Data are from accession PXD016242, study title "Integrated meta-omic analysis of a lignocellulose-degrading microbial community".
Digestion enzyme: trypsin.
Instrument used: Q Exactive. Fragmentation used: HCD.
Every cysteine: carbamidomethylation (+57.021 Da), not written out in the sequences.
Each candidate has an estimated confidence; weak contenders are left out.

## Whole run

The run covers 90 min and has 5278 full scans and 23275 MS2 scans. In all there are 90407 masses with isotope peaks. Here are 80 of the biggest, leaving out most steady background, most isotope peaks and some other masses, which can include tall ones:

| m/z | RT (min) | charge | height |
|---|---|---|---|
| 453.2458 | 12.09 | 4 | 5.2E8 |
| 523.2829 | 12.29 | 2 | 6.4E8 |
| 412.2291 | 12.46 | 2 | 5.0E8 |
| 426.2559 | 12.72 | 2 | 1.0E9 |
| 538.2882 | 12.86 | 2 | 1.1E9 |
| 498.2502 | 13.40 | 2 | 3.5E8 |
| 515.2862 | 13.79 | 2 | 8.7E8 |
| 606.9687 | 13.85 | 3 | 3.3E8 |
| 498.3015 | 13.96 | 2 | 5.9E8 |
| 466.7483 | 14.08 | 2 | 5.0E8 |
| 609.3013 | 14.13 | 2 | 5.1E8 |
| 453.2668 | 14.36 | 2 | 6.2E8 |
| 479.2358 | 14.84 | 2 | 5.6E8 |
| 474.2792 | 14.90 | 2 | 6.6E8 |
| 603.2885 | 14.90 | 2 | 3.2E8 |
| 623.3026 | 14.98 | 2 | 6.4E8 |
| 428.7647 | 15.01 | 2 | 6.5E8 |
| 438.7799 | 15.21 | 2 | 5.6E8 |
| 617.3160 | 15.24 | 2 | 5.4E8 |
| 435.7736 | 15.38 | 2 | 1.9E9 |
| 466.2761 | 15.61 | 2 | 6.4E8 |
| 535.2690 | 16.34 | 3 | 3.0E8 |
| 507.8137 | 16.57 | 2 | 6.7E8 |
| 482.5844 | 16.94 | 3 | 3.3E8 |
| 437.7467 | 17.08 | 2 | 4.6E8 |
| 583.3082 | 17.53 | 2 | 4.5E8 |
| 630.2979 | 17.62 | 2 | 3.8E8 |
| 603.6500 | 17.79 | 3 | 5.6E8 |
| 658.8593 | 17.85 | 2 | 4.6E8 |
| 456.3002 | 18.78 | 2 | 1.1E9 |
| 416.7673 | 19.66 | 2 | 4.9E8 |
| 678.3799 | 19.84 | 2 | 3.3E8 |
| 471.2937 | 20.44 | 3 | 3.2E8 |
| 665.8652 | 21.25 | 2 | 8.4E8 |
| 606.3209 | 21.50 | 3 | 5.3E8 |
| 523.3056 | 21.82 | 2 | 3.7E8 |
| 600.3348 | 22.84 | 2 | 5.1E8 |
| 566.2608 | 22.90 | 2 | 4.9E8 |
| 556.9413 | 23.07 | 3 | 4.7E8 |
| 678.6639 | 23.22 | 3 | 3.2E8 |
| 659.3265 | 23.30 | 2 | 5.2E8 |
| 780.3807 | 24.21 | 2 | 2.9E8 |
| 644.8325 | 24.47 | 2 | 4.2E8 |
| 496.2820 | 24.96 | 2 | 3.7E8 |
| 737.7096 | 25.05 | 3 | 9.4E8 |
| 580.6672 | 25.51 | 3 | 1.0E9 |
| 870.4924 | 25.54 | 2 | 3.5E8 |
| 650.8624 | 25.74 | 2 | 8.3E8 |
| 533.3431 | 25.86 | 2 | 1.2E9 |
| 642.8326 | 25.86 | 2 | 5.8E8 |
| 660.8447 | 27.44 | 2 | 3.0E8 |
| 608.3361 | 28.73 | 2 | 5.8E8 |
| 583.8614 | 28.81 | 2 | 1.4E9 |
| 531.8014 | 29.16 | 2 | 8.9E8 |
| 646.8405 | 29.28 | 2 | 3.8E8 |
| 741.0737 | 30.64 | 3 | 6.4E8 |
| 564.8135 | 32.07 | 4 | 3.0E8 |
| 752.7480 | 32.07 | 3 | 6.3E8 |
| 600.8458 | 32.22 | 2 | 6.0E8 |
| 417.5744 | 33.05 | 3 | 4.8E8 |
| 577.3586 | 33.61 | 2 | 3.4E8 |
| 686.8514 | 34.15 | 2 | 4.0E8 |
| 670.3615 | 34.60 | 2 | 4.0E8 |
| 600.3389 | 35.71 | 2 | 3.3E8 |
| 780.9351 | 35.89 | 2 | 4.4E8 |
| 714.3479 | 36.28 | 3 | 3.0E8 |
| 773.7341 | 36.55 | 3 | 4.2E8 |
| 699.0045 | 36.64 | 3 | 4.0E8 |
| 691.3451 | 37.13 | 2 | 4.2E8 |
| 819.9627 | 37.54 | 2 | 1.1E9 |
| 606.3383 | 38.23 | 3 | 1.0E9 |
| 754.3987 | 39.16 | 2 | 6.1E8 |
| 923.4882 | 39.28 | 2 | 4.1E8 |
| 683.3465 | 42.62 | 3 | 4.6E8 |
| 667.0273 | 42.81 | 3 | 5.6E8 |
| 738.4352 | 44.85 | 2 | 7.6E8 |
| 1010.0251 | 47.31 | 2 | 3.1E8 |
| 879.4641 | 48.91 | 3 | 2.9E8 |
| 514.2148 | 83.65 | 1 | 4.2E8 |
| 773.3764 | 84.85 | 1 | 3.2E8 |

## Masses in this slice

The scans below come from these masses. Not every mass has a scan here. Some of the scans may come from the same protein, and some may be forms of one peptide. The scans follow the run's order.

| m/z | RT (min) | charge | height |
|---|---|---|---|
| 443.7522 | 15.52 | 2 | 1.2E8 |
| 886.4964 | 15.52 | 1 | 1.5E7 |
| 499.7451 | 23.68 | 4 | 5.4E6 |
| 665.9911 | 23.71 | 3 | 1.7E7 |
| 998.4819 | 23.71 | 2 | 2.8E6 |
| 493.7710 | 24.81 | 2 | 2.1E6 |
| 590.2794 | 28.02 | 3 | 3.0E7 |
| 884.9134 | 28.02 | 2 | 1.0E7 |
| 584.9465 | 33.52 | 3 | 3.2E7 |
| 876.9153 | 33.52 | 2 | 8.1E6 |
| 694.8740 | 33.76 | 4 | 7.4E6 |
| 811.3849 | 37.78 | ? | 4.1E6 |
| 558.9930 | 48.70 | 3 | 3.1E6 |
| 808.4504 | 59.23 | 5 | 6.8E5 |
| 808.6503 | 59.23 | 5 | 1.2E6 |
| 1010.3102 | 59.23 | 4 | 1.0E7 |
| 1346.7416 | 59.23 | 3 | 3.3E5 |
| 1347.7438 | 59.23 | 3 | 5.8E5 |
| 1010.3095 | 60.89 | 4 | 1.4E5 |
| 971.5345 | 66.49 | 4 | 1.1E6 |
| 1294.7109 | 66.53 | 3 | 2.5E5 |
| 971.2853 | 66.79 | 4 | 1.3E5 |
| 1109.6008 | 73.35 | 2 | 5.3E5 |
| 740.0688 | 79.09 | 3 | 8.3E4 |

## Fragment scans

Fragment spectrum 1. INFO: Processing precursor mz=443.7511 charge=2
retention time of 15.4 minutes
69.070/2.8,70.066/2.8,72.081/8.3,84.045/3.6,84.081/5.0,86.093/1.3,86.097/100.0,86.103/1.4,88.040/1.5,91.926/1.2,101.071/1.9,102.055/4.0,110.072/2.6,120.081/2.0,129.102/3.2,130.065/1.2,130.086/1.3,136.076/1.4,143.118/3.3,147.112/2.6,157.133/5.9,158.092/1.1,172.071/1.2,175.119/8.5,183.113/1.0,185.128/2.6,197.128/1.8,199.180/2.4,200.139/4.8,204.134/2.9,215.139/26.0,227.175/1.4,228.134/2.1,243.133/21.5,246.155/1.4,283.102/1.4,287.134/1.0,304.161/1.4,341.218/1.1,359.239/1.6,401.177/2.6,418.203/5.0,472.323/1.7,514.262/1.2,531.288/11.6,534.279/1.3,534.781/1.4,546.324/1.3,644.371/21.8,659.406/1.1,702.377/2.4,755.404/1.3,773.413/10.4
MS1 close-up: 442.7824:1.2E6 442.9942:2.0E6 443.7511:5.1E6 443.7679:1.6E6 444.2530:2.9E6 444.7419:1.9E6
Annotation:
175.119,y_1
304.161,y_2
418.203,y_3
531.288,y_4
644.371,y_5
773.413,y_6
243.133,b_2
158.092,y_1-NH3
287.134,y_2-NH3
401.177,y_3-NH3
514.262,y_4-NH3
755.404,y_6-H2O
215.139,a_2
199.180,IL-CO internal
200.139,LN-CO internal
227.175,IL internal
228.134,LN internal
341.218,ILN internal
84.045,imm. E-H2O
86.097,imm. L/I
102.055,imm. E
Potential peptides:
1) IEILNER (firm, 98%)
From: 3-phosphoshikimate 1-carboxyvinyltransferase (aroA, A3DGD9, Acetivibrio thermocellus)

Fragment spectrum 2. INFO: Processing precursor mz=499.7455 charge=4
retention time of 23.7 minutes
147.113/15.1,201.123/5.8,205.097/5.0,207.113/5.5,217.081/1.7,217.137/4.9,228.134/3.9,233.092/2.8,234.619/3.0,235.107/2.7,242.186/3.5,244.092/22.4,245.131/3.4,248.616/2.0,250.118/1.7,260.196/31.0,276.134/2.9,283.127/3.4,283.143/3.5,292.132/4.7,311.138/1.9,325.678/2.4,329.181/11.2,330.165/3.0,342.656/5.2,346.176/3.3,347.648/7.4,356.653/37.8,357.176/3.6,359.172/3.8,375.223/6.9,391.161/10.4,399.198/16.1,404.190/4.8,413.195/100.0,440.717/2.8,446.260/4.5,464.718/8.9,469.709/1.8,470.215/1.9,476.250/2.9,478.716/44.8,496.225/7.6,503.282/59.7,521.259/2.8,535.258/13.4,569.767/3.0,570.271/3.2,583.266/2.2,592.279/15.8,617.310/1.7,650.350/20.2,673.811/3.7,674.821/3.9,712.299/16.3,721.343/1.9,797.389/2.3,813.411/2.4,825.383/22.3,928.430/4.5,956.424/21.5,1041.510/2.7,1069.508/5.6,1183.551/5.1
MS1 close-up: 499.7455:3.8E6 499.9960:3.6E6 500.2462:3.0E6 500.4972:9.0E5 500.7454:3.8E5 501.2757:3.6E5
Annotation:
147.113,y_1
260.196,y_2
375.223,y_3
446.260,y_4
503.282,y_5
650.350,y_6
325.678,y_6++
813.411,y_7
496.225,b_4
248.616,b_4++
292.132,b_5++
712.299,b_6
356.653,b_6++
825.383,b_7
413.195,b_7++
956.424,b_8
478.716,b_8++
1069.508,b_9
535.258,b_9++
357.176,b_9+++
1183.551,b_10
592.279,b_10++
673.811,b_11++
242.186,y_2-H2O
283.127,b_5-H2O++
347.648,b_6-H2O++
404.190,b_7-H2O++
469.709,b_8-H2O++
797.389,a_7
928.430,a_8
1041.510,a_9
205.097,FG internal
217.081,SE internal
217.137,LM-CO internal
228.134,LN internal
244.092,GAD internal
245.131,LM internal
276.134,FGA internal
283.143,YF-CO internal
311.138,YF internal
330.165,SEL internal
359.172,MLN internal
391.161,FGAD internal
470.215,b_8-H2O++ isotope
Potential peptides:
1) SRDHSELMLNYFGADIK (firm, 99%)
From: 3-phosphoshikimate 1-carboxyvinyltransferase (aroA, A3DGD9, Acetivibrio thermocellus)

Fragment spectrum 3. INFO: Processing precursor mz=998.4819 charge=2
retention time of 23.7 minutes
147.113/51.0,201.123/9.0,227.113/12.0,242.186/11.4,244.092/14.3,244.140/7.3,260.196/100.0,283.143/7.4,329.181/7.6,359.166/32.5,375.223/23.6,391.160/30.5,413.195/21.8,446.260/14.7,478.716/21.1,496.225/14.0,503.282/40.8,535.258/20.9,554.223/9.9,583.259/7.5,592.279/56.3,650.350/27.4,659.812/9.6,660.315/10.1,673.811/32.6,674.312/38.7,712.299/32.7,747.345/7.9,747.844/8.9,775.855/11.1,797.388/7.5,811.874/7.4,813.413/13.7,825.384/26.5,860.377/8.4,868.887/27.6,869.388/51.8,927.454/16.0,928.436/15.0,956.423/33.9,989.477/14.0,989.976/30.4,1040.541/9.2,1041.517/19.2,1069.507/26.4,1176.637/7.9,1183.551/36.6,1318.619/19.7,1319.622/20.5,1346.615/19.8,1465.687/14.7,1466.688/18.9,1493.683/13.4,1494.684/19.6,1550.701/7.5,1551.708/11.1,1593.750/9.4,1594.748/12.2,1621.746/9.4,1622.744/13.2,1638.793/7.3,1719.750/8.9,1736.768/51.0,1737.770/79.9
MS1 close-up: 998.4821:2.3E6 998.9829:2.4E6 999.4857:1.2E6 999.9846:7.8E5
The same neutral mass as scan 2, in a different charge state and at about the same time. Recurring here: scan 2's b_11++, y_1, y_2, y_3, y_4, y_5, y_6 and y_7.
Annotation:
147.113,y_1
260.196,y_2
375.223,y_3
446.260,y_4
503.282,y_5
650.350,y_6
813.413,y_7
927.454,y_8
1040.541,y_9
244.140,b_2
359.166,b_3
496.225,b_4
583.259,b_5
712.299,b_6
825.384,b_7
956.423,b_8
478.716,b_8++
1069.507,b_9
535.258,b_9++
1183.551,b_10
592.279,b_10++
1346.615,b_11
673.811,b_11++
1493.683,b_12
747.345,b_12++
1550.701,b_13
775.855,b_13++
1621.746,b_14
1736.768,b_15
868.887,b_15++
242.186,y_2-H2O
227.113,b_2-NH3
1719.750,b_15-NH3
860.377,b_15-NH3++
797.388,a_7
1041.517,a_9
1318.619,a_11
1465.687,a_12
1593.750,a_14
989.477,precursor-H2O++
989.976,precursor-NH3++
244.092,GAD internal
391.160,FGAD internal
674.312,b_11++ isotope
747.844,b_12++ isotope
869.388,b_15++ isotope
1319.622,a_11 isotope
1466.688,a_12 isotope
1494.684,b_12 isotope
1551.708,b_13 isotope
1594.748,a_14 isotope
1622.744,b_14 isotope
1737.770,b_15 isotope
Potential peptides:
1) SRDHSELMLNYFGADIK (firm, 99%)
From: 3-phosphoshikimate 1-carboxyvinyltransferase (aroA, A3DGD9, Acetivibrio thermocellus)

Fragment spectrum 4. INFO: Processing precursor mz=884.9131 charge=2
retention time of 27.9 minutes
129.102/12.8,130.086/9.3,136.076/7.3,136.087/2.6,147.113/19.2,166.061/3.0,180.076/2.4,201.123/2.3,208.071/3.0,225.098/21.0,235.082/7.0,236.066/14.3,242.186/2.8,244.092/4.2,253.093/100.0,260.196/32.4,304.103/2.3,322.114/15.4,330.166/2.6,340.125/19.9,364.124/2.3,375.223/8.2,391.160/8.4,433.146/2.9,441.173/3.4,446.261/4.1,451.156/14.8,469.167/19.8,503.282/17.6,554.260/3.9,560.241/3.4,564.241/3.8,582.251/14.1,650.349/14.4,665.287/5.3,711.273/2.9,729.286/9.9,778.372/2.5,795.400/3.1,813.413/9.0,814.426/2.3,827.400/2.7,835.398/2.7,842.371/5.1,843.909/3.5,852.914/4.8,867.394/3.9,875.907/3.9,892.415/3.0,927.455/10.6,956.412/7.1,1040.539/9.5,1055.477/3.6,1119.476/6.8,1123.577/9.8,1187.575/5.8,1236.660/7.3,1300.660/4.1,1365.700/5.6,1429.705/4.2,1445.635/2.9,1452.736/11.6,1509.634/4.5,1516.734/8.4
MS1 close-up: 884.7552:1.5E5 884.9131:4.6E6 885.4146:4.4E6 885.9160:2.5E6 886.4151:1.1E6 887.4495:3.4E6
Compared with scan 3, the neutral mass is about 227.14 Da lighter. The peaks in common include that scan's y_2, y_3, y_4, y_5, y_6, y_7, y_8 and y_9. Shifted by that mass, divided by the ion's charge: that scan's b_8 to 729.286 (b_6 here), b_9 to 842.371 (b_7 here), b_10 to 956.412 (b_8 here), b_11 to 1119.476 (b_9 here), b_11++ to 560.241 (b_9++ here).
Annotation:
147.113,y_1
260.196,y_2
375.223,y_3
446.261,y_4
503.282,y_5
650.349,y_6
813.413,y_7
927.455,y_8
1040.539,y_9
1187.575,y_10
1300.660,y_11
1429.705,y_12
1516.734,y_13
827.400,y_14++
253.093,b_2
340.125,b_3
469.167,b_4
582.251,b_5
729.286,b_6
842.371,b_7
956.412,b_8
1119.476,b_9
560.241,b_9++
1509.634,b_13
129.102,y_1-H2O
130.086,y_1-NH3
242.186,y_2-H2O
795.400,y_7-H2O
1123.577,y_10-CH4SO
1236.660,y_11-CH4SO
1365.700,y_12-CH4SO
1452.736,y_13-CH4SO
235.082,b_2-H2O
322.114,b_3-H2O
451.156,b_4-H2O
564.241,b_5-H2O
665.287,b_6-CH4SO
711.273,b_6-H2O
778.372,b_7-CH4SO
892.415,b_8-CH4SO
1055.477,b_9-CH4SO
1445.635,b_13-CH4SO
225.098,a_2
441.173,a_4
554.260,a_5
852.914,precursor-CH4SO++
875.907,precursor-H2O++
244.092,GAD internal
330.166,SEL internal
391.160,FGAD internal
136.076,imm. Y
Potential peptides:
1) DHSELM[Oxidation]LNYFGADIK (firm, 99%)
From: 3-phosphoshikimate 1-carboxyvinyltransferase (aroA, A3DGD9, Acetivibrio thermocellus)

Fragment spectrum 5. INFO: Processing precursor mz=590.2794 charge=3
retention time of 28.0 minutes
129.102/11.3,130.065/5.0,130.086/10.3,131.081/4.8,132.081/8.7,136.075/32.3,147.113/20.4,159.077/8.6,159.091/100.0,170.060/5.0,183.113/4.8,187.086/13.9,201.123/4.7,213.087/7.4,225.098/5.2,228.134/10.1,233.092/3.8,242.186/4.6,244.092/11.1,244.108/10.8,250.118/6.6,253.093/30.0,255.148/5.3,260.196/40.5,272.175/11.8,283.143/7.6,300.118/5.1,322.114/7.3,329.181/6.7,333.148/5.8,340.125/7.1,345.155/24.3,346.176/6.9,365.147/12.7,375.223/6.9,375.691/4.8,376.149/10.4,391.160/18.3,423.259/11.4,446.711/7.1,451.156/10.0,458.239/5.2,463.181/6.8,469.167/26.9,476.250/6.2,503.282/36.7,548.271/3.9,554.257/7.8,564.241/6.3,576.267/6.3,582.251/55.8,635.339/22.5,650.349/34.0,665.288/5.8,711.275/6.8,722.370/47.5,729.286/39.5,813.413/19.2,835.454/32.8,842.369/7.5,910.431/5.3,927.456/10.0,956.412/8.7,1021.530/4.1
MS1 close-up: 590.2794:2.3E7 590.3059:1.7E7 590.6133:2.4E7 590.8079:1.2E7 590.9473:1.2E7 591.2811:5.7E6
Same neutral mass as scan 4, in a different charge state and at about the same time. Shared peaks include that scan's b_8, y_1, y_2, y_3, y_5, y_6, y_7 and y_8.
Annotation:
147.113,y_1
260.196,y_2
375.223,y_3
503.282,y_5
650.349,y_6
813.413,y_7
927.456,y_8
253.093,b_2
340.125,b_3
469.167,b_4
582.251,b_5
729.286,b_6
365.147,b_6++
842.369,b_7
956.412,b_8
129.102,y_1-H2O
130.086,y_1-NH3
242.186,y_2-H2O
910.431,y_8-NH3
322.114,b_3-H2O
451.156,b_4-H2O
564.241,b_5-H2O
665.288,b_6-CH4SO
711.275,b_6-H2O
225.098,a_2
554.257,a_5
228.134,LN internal
244.092,GAD internal
391.160,FGAD internal
136.075,imm. Y
Potential peptides:
1) DHSELM[Oxidation]LNYFGADIK (firm, 99%)
From: 3-phosphoshikimate 1-carboxyvinyltransferase (aroA, A3DGD9, Acetivibrio thermocellus)

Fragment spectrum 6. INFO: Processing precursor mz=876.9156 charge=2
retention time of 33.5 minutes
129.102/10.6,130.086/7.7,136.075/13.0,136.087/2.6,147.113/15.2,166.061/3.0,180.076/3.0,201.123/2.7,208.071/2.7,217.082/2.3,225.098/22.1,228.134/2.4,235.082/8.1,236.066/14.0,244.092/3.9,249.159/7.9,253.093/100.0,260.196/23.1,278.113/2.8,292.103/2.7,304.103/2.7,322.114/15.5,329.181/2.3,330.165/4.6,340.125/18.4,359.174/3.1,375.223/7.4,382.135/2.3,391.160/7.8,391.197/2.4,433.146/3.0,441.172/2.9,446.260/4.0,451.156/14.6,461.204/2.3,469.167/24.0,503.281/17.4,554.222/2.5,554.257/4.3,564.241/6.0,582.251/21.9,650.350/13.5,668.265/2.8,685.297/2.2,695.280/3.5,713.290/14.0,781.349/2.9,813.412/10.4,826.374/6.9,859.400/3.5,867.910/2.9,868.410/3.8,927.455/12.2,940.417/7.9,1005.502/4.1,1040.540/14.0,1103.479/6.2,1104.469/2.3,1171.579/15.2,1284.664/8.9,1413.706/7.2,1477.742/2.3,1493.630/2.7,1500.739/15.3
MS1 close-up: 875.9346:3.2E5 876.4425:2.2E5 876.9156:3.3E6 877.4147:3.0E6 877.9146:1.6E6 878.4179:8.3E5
Against scan 4, this peptide measures about 15.99 Da lighter. Shared peaks include that scan's y_2, y_3, y_4, y_5, y_6, y_7, y_8 and y_9. Shifted by that mass: scan 4's b_6 to 713.290, b_7 to 826.374, b_8 to 940.417, b_9 to 1103.479, b_13 to 1493.630.
Annotation:
147.113,y_1
260.196,y_2
375.223,y_3
446.260,y_4
503.281,y_5
650.350,y_6
813.412,y_7
927.455,y_8
1040.540,y_9
1171.579,y_10
1284.664,y_11
1413.706,y_12
1500.739,y_13
253.093,b_2
340.125,b_3
469.167,b_4
582.251,b_5
713.290,b_6
826.374,b_7
940.417,b_8
1103.479,b_9
1493.630,b_13
129.102,y_1-H2O
130.086,y_1-NH3
235.082,b_2-H2O
322.114,b_3-H2O
451.156,b_4-H2O
564.241,b_5-H2O
695.280,b_6-H2O
225.098,a_2
441.172,a_4
554.257,a_5
685.297,a_6
867.910,precursor-H2O++
868.410,precursor-NH3++
217.082,SE internal
228.134,LN internal
244.092,GAD internal
278.113,NY internal
330.165,SEL internal
359.174,MLN internal
391.160,FGAD internal
391.197,LNY internal
461.204,SELM internal
136.075,imm. Y
Potential peptides:
1) DHSELMLNYFGADIK (firm, 99%)
From: 3-phosphoshikimate 1-carboxyvinyltransferase (aroA, A3DGD9, Acetivibrio thermocellus)

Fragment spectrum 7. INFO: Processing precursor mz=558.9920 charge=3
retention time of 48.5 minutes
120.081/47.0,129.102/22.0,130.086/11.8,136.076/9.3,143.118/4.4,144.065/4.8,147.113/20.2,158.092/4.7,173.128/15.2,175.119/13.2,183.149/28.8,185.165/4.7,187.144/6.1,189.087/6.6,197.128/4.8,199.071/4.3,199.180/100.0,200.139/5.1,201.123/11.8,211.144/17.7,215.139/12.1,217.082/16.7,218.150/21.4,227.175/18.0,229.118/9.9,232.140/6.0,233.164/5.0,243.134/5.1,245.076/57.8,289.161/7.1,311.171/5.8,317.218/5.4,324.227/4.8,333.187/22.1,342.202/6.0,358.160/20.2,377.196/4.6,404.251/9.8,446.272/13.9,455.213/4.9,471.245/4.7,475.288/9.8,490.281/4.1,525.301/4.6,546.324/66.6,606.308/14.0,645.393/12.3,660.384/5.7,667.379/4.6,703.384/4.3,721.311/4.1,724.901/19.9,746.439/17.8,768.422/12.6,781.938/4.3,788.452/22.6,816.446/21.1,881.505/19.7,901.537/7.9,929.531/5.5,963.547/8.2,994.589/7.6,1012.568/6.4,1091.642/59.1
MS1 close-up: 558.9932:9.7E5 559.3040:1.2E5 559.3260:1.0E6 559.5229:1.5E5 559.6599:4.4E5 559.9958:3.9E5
Annotation: -
Potential peptides: no confident match

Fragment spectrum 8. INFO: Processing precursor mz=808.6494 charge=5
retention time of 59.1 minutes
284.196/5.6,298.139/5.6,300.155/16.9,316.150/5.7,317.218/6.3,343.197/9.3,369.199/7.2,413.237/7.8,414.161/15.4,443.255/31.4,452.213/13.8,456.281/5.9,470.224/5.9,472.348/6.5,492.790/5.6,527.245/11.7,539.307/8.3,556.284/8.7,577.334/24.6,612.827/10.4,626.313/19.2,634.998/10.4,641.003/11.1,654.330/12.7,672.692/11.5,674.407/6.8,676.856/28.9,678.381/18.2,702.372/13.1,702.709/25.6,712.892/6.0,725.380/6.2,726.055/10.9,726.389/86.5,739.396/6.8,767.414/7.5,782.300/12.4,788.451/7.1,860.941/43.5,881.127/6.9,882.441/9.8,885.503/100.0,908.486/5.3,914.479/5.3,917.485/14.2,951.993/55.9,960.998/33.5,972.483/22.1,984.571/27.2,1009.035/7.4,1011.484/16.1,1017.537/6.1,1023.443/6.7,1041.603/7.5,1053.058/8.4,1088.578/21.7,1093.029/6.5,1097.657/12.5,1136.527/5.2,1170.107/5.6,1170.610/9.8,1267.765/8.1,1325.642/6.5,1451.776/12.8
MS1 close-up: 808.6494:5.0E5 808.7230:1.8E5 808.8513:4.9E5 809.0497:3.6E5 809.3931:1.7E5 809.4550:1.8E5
Annotation:
472.348,y_4
674.407,y_6
788.451,y_7
885.503,y_8
443.255,y_8++
984.571,y_9
492.790,y_9++
1097.657,y_10
1267.765,y_12
556.284,b_9++
612.827,b_10++
676.856,b_11++
1451.776,b_12
726.389,b_12++
860.941,b_15++
917.485,b_16++
960.998,b_17++
641.003,b_17+++
1017.537,b_18++
1053.058,b_19++
702.372,b_19+++
1088.578,b_20++
726.055,b_20+++
1170.107,b_21++
951.993,b_17-H2O++
1009.035,b_18-NH3++
284.196,GLI internal
298.139,DIS-H2O internal
316.150,DIS internal
343.197,SIAA internal
414.161,PNSD internal
470.224,PGDIS internal
527.245,PNSDI internal
626.313,PNSDIV internal
702.709,b_19+++ isotope
1170.610,b_21++ isotope
Potential peptides:
1) RVENLYAQHIQVPGDISIAAYFITAGLIVPNSDIVIK selected as M+1 (firm, 99%)
From: 3-phosphoshikimate 1-carboxyvinyltransferase (aroA, A3DGD9, Acetivibrio thermocellus)

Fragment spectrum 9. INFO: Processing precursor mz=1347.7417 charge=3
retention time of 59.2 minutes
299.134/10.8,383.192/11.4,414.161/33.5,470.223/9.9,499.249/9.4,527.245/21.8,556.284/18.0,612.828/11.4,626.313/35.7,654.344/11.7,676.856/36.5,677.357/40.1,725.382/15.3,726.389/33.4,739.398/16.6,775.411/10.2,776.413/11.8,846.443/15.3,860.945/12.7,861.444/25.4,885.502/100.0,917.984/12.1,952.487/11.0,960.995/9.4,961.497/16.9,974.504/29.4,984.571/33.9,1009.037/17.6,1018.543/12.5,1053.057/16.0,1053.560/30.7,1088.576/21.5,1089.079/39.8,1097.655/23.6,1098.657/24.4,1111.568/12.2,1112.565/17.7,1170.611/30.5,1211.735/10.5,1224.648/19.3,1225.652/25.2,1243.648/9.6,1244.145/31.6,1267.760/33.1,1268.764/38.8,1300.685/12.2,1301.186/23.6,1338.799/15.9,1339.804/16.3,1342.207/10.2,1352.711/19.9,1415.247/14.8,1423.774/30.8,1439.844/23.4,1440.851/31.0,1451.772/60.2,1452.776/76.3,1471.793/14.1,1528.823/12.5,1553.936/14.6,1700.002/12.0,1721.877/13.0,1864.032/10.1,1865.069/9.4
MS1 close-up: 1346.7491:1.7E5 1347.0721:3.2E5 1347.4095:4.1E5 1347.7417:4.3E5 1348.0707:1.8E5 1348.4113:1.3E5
Annotation:
885.502,y_8
984.571,y_9
1097.655,y_10
1267.760,y_12
1338.799,y_13
1439.844,y_14
1700.002,y_16
775.411,b_6
846.443,b_7
974.504,b_8
1111.568,b_9
556.284,b_9++
1224.648,b_10
612.828,b_10++
1352.711,b_11
676.856,b_11++
1451.772,b_12
726.389,b_12++
860.945,b_15++
960.995,b_17++
1053.057,b_19++
1088.576,b_20++
1243.648,b_22++
952.487,b_17-NH3++
1009.037,b_18-NH3++
1342.207,b_24-NH3++
1423.774,a_12
299.134,PNS internal
383.192,PGDI internal
414.161,PNSD internal
470.223,PGDIS internal
527.245,PNSDI internal
626.313,PNSDIV internal
677.357,b_11++ isotope
776.413,b_6 isotope
861.444,b_15++ isotope
961.497,b_17++ isotope
1053.560,b_19++ isotope
1089.079,b_20++ isotope
1098.657,y_10 isotope
1112.565,b_9 isotope
1225.652,b_10 isotope
1244.145,b_22++ isotope
1268.764,y_12 isotope
1339.804,y_13 isotope
1440.851,y_14 isotope
1452.776,b_12 isotope
Potential peptides:
1) RVENLYAQHIQVPGDISIAAYFITAGLIVPNSDIVIK selected as M+3 (firm, 99%)
From: 3-phosphoshikimate 1-carboxyvinyltransferase (aroA, A3DGD9, Acetivibrio thermocellus)

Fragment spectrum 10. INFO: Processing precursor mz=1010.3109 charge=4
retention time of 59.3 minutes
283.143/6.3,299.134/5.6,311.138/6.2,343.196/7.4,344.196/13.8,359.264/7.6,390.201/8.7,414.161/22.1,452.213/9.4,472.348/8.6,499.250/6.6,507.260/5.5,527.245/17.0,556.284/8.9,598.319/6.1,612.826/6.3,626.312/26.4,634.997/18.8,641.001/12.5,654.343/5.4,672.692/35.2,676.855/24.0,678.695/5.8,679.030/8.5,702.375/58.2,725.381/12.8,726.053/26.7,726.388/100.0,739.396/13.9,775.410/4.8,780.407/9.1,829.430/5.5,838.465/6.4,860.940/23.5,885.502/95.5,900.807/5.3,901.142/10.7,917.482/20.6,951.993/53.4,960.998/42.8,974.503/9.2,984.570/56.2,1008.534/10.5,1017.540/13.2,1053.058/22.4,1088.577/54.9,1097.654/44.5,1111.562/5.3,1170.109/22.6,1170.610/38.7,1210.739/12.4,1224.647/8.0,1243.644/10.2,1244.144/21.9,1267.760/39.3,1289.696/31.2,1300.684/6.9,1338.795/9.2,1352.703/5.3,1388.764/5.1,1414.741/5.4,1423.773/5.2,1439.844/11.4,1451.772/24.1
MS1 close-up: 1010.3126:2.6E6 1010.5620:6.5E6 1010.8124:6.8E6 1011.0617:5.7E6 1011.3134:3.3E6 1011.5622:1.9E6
Annotation:
359.264,y_3
472.348,y_4
885.502,y_8
984.570,y_9
1097.654,y_10
1210.739,y_11
1267.760,y_12
1338.795,y_13
1439.844,y_14
775.410,b_6
974.503,b_8
1111.562,b_9
556.284,b_9++
1224.647,b_10
612.826,b_10++
1352.703,b_11
676.855,b_11++
1451.772,b_12
726.388,b_12++
860.940,b_15++
917.482,b_16++
960.998,b_17++
641.001,b_17+++
1017.540,b_18++
678.695,b_18+++
1053.058,b_19++
702.375,b_19+++
1088.577,b_20++
726.053,b_20+++
1170.109,b_21++
780.407,b_21+++
1243.644,b_22++
829.430,b_22+++
900.807,b_24+++
1414.741,b_26++
951.993,b_17-H2O++
1008.534,b_18-H2O++
1423.773,a_12
283.143,YF-CO internal
299.134,PNS internal
311.138,YF internal
343.196,SIAA internal
414.161,PNSD internal
527.245,PNSDI internal
626.312,PNSDIV internal
679.030,b_18+++ isotope
901.142,b_24+++ isotope
1170.610,b_21++ isotope
1244.144,b_22++ isotope
Potential peptides:
1) RVENLYAQHIQVPGDISIAAYFITAGLIVPNSDIVIK (firm, 99%)
From: 3-phosphoshikimate 1-carboxyvinyltransferase (aroA, A3DGD9, Acetivibrio thermocellus)

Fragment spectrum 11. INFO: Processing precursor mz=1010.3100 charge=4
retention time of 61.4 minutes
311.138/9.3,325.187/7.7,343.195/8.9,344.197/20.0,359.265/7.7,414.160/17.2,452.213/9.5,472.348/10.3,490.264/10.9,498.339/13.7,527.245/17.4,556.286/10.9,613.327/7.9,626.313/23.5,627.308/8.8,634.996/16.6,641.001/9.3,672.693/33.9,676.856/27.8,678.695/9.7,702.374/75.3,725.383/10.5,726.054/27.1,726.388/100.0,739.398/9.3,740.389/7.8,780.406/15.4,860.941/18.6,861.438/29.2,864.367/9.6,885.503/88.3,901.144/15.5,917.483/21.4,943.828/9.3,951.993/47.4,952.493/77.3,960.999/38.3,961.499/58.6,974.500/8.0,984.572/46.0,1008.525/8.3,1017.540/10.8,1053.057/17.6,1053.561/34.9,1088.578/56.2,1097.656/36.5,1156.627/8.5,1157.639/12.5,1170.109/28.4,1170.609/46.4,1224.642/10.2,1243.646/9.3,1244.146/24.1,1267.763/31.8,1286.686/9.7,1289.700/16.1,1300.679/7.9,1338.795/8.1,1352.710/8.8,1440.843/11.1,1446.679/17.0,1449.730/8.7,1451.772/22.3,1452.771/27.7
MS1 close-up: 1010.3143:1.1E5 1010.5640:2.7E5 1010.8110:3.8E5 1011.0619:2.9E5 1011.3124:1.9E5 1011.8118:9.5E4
Same precursor as scan 10, but 2 min later. The peaks in common include scan 10's b_22++, y_3, y_4, y_8, y_9, y_10, y_12 and y_13.
Annotation:
359.265,y_3
472.348,y_4
885.503,y_8
984.572,y_9
1097.656,y_10
1267.763,y_12
1338.795,y_13
974.500,b_8
556.286,b_9++
1224.642,b_10
1352.710,b_11
676.856,b_11++
1451.772,b_12
726.388,b_12++
860.941,b_15++
917.483,b_16++
960.999,b_17++
641.001,b_17+++
1017.540,b_18++
678.695,b_18+++
1053.057,b_19++
702.374,b_19+++
1088.578,b_20++
726.054,b_20+++
1170.109,b_21++
780.406,b_21+++
1243.646,b_22++
951.993,b_17-H2O++
952.493,b_17-NH3++
311.138,YF internal
325.187,QVP internal
343.195,SIAA internal
414.160,PNSD internal
527.245,PNSDI internal
626.313,PNSDIV internal
861.438,b_15++ isotope
961.499,b_17++ isotope
1053.561,b_19++ isotope
1170.609,b_21++ isotope
1244.146,b_22++ isotope
1452.771,b_12 isotope
Potential peptides:
1) RVENLYAQHIQVPGDISIAAYFITAGLIVPNSDIVIK (firm, 99%)
From: 3-phosphoshikimate 1-carboxyvinyltransferase (aroA, A3DGD9, Acetivibrio thermocellus)

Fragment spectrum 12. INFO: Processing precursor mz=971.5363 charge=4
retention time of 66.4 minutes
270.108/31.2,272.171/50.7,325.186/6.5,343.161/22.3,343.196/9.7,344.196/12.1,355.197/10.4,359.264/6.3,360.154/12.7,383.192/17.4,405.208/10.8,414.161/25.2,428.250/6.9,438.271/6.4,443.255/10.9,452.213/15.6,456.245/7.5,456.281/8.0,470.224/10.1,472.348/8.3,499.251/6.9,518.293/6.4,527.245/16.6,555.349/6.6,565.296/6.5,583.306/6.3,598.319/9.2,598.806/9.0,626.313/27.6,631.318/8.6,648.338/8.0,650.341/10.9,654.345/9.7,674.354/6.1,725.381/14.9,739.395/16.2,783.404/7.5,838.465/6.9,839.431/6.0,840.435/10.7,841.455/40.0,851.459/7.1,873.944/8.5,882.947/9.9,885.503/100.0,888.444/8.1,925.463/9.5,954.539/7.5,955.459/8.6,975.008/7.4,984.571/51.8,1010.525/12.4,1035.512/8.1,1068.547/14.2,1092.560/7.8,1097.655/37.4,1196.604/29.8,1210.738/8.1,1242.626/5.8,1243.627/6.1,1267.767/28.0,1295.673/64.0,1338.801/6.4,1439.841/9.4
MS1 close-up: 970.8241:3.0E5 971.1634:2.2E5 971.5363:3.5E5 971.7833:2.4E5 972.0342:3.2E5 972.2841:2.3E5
Annotation:
359.264,y_3
472.348,y_4
885.503,y_8
443.255,y_8++
984.571,y_9
1097.655,y_10
1210.738,y_11
1267.767,y_12
1338.801,y_13
1439.841,y_14
343.161,b_3
456.245,b_4
955.459,b_8
1068.547,b_9
1196.604,b_10
598.806,b_10++
1295.673,b_11
648.338,b_11++
725.381,b_13++
839.431,b_15++
882.947,b_16++
975.008,b_18++
1010.525,b_19++
873.944,b_16-H2O++
428.250,a_4
270.108,PGD internal
325.186,QVP internal
343.196,SIAA internal
383.192,PGDI internal
414.161,PNSD internal
438.271,IQVP internal
470.224,PGDIS internal
527.245,PNSDI internal
583.306,PGDISI internal
626.313,PNSDIV internal
Potential peptides:
1) VENLYAQHIQVPGDISIAAYFITAGLIVPNSDIVIK selected as M+1 (firm, 99%)
From: 3-phosphoshikimate 1-carboxyvinyltransferase (aroA, A3DGD9, Acetivibrio thermocellus)

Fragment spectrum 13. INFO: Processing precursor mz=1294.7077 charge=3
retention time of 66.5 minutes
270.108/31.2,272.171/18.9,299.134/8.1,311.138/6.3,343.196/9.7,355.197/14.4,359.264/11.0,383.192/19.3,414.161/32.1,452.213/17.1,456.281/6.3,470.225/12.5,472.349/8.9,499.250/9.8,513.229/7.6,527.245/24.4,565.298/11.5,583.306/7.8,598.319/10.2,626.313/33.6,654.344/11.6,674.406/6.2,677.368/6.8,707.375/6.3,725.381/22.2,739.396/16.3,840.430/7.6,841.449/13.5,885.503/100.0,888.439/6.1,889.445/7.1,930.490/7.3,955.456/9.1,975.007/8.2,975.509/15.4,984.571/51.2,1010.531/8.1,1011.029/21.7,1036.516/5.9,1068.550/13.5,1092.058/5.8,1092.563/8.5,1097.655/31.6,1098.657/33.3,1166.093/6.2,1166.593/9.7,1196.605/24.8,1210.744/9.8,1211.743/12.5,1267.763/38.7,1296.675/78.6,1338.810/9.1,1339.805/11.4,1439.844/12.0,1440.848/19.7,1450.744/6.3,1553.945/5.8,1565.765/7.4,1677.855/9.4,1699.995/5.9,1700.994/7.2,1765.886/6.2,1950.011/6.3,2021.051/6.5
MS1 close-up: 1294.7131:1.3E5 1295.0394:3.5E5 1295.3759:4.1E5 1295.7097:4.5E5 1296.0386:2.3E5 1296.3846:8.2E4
Against scan 11, the neutral mass is about 156.11 Da lighter. Shared peaks include scan 11's y_3, y_4, y_8, y_9, y_10, y_12 and y_13. Shifted by that mass, divided by the ion's charge: that scan's b_10 to 1068.550 (b_9 here), b_11 to 1196.605 (b_10 here), b_19++ to 975.007 (b_18++ here), b_20++ to 1010.531 (b_19++ here), b_21++ to 1092.058 (b_20++ here).
Annotation:
359.264,y_3
472.349,y_4
674.406,y_6
885.503,y_8
984.571,y_9
1097.655,y_10
1210.744,y_11
1267.763,y_12
1338.810,y_13
1439.844,y_14
1699.995,y_16
955.456,b_8
1068.550,b_9
1196.605,b_10
725.381,b_13++
1677.855,b_15
975.007,b_18++
1010.531,b_19++
1092.058,b_20++
930.490,b_17-H2O++
270.108,PGD internal
299.134,PNS internal
343.196,SIAA internal
383.192,PGDI internal
414.161,PNSD internal
470.225,PGDIS internal
527.245,PNSDI internal
583.306,PGDISI internal
626.313,PNSDIV internal
975.509,b_18++ isotope
1092.563,b_20++ isotope
1098.657,y_10 isotope
1211.743,y_11 isotope
1339.805,y_13 isotope
1440.848,y_14 isotope
1700.994,y_16 isotope
Potential peptides:
1) VENLYAQHIQVPGDISIAAYFITAGLIVPNSDIVIK (firm, 99%)
From: 3-phosphoshikimate 1-carboxyvinyltransferase (aroA, A3DGD9, Acetivibrio thermocellus)

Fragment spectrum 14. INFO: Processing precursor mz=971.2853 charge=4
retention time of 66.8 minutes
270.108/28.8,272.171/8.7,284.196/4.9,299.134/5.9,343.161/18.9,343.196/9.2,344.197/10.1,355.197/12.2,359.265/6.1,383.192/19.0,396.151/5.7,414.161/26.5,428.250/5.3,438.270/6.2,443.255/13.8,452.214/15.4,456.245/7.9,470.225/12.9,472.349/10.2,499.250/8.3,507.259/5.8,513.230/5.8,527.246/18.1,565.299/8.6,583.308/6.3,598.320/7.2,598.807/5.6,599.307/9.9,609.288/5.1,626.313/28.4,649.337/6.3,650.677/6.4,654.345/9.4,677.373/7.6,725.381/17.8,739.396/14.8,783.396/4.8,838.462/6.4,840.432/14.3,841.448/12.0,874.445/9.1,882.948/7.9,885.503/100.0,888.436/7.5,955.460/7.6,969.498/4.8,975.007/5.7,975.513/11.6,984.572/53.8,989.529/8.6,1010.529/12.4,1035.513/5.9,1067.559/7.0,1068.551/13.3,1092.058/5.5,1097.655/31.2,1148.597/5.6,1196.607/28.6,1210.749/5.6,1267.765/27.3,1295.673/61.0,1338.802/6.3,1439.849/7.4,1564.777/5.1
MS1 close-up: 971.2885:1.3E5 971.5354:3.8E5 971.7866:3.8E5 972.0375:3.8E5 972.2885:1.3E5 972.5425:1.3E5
The same neutral mass as scan 13, at another charge and at about the same time. The peaks in common include that scan's y_4, y_8, y_9, y_10, y_11, y_12, y_13 and y_14.
Annotation:
359.265,y_3
472.349,y_4
885.503,y_8
443.255,y_8++
984.572,y_9
1097.655,y_10
1210.749,y_11
1267.765,y_12
1338.802,y_13
1439.849,y_14
343.161,b_3
456.245,b_4
955.460,b_8
1068.551,b_9
1196.607,b_10
598.807,b_10++
1295.673,b_11
725.381,b_13++
1564.777,b_14
882.948,b_16++
975.007,b_18++
1010.529,b_19++
1092.058,b_20++
428.250,a_4
270.108,PGD internal
284.196,GLI internal
299.134,PNS internal
343.196,SIAA internal
383.192,PGDI internal
414.161,PNSD internal
438.270,IQVP internal
470.225,PGDIS internal
527.246,PNSDI internal
583.308,PGDISI internal
626.313,PNSDIV internal
975.513,b_18++ isotope
Potential peptides:
1) VENLYAQHIQVPGDISIAAYFITAGLIVPNSDIVIK (firm, 99%)
From: 3-phosphoshikimate 1-carboxyvinyltransferase (aroA, A3DGD9, Acetivibrio thermocellus)

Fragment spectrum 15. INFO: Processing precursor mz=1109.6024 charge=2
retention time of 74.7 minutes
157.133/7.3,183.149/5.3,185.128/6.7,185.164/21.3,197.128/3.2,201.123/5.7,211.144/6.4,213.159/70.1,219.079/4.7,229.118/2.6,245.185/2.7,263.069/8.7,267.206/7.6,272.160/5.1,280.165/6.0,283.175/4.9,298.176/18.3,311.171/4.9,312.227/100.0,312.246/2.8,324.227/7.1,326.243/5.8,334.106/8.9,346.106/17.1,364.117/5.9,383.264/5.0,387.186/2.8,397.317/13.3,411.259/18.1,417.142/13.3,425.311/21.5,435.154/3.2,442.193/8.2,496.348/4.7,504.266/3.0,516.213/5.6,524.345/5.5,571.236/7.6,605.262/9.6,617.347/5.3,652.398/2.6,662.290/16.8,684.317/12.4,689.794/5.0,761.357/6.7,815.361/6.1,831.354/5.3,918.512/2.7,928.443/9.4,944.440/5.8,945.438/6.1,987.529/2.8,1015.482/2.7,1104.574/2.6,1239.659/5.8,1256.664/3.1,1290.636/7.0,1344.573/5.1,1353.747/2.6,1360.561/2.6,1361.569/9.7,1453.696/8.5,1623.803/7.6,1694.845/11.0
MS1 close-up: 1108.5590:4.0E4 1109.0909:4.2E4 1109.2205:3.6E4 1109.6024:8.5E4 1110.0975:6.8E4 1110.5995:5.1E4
Annotation:
504.266,y_4
617.347,y_5
918.512,y_8
1104.574,y_10
1290.636,y_12
1453.696,y_13
1623.803,y_15
1694.845,y_16
298.176,b_3
411.259,b_4
524.345,b_5
652.398,b_7
280.165,b_3-H2O
383.264,a_4
496.348,a_5
Potential peptides:
1) SPLLIAGLYADGETTVIEEVK (good, 90%)
From: 3-phosphoshikimate 1-carboxyvinyltransferase (aroA, A3DGD9, Acetivibrio thermocellus)

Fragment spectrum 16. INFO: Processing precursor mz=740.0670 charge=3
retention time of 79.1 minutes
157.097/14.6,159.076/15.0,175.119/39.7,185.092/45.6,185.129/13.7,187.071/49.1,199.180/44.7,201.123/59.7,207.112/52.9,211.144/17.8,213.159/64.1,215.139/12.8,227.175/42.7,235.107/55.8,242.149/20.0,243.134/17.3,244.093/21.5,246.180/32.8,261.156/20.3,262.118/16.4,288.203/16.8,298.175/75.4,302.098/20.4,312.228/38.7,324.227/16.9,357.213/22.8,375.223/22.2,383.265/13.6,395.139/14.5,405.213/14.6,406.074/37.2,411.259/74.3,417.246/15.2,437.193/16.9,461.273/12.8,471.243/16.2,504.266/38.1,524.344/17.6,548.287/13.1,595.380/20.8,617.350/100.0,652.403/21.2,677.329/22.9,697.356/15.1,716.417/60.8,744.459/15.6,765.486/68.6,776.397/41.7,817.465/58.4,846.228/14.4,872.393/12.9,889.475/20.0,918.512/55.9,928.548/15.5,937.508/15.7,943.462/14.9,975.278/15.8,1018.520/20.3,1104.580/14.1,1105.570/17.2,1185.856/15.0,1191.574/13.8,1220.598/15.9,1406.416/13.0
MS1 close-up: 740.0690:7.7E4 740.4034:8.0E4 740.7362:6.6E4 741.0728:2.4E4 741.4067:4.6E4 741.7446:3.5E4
Same neutral mass as scan 15, at another charge, but 4 min later. The peaks in common include that scan's b_3, b_4, b_5, b_7, y_4, y_5, y_8 and y_10.
Annotation:
246.180,y_2
375.223,y_3
504.266,y_4
617.350,y_5
716.417,y_6
817.465,y_7
918.512,y_8
1104.580,y_10
185.092,b_2
298.175,b_3
411.259,b_4
524.344,b_5
595.380,b_6
652.403,b_7
765.486,b_8
928.548,b_9
357.213,y_3-H2O
157.097,a_2
383.265,a_4
159.076,AD-CO internal
185.129,IA internal
187.071,AD internal
199.180,LL-CO internal
201.123,TV internal
207.112,YA-CO internal
211.144,PL internal
213.159,VI internal
215.139,IE-CO internal
227.175,LL internal
235.107,YA internal
242.149,IAG internal
243.134,IE internal
244.093,ADG internal
302.098,DGE internal
324.227,PLL internal
405.213,AGLY internal
471.243,VIEE internal
Potential peptides:
1) SPLLIAGLYADGETTVIEEVK (firm, 99%)
From: 3-phosphoshikimate 1-carboxyvinyltransferase (aroA, A3DGD9, Acetivibrio thermocellus)

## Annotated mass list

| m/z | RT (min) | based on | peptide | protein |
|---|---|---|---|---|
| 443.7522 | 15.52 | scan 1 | IEILNER | aroA |
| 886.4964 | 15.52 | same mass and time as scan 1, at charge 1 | IEILNER | aroA |
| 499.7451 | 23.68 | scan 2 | SRDHSELMLNYFGADIK | aroA |
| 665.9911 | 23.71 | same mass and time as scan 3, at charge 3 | SRDHSELMLNYFGADIK | aroA |
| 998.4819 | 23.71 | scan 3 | SRDHSELMLNYFGADIK | aroA |
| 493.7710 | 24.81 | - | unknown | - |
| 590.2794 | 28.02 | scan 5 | DHSELM[Oxidation]LNYFGADIK | aroA |
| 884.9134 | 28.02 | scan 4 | DHSELM[Oxidation]LNYFGADIK | aroA |
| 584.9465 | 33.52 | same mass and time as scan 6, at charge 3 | DHSELMLNYFGADIK | aroA |
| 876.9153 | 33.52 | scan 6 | DHSELMLNYFGADIK | aroA |
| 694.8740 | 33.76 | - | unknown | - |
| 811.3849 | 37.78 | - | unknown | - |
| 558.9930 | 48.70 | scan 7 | unknown | - |
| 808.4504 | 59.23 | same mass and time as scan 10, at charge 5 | RVENLYAQHIQVPGDISIAAYFITAGLIVPNSDIVIK | aroA |
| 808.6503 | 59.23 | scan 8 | RVENLYAQHIQVPGDISIAAYFITAGLIVPNSDIVIK selected as M+1 | aroA |
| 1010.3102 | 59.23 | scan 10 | RVENLYAQHIQVPGDISIAAYFITAGLIVPNSDIVIK | aroA |
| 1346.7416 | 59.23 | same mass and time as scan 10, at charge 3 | RVENLYAQHIQVPGDISIAAYFITAGLIVPNSDIVIK | aroA |
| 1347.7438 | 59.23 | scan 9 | RVENLYAQHIQVPGDISIAAYFITAGLIVPNSDIVIK selected as M+3 | aroA |
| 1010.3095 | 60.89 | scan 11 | RVENLYAQHIQVPGDISIAAYFITAGLIVPNSDIVIK | aroA |
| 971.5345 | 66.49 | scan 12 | VENLYAQHIQVPGDISIAAYFITAGLIVPNSDIVIK selected as M+1 | aroA |
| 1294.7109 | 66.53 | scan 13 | VENLYAQHIQVPGDISIAAYFITAGLIVPNSDIVIK | aroA |
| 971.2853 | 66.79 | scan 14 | VENLYAQHIQVPGDISIAAYFITAGLIVPNSDIVIK | aroA |
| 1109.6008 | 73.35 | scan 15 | SPLLIAGLYADGETTVIEEVK | aroA |
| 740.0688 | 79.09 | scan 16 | SPLLIAGLYADGETTVIEEVK | aroA |

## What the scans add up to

- Scans 1, 2, 3, 4, 5, 6, 8, 9, 10, 11, 12, 13, 14, 15 and 16: 6 peptides of 3-phosphoshikimate 1-carboxyvinyltransferase (aroA, A3DGD9, Acetivibrio thermocellus). These scans cover residues 169-206, 216-252 and 274-280 of its 423 residues.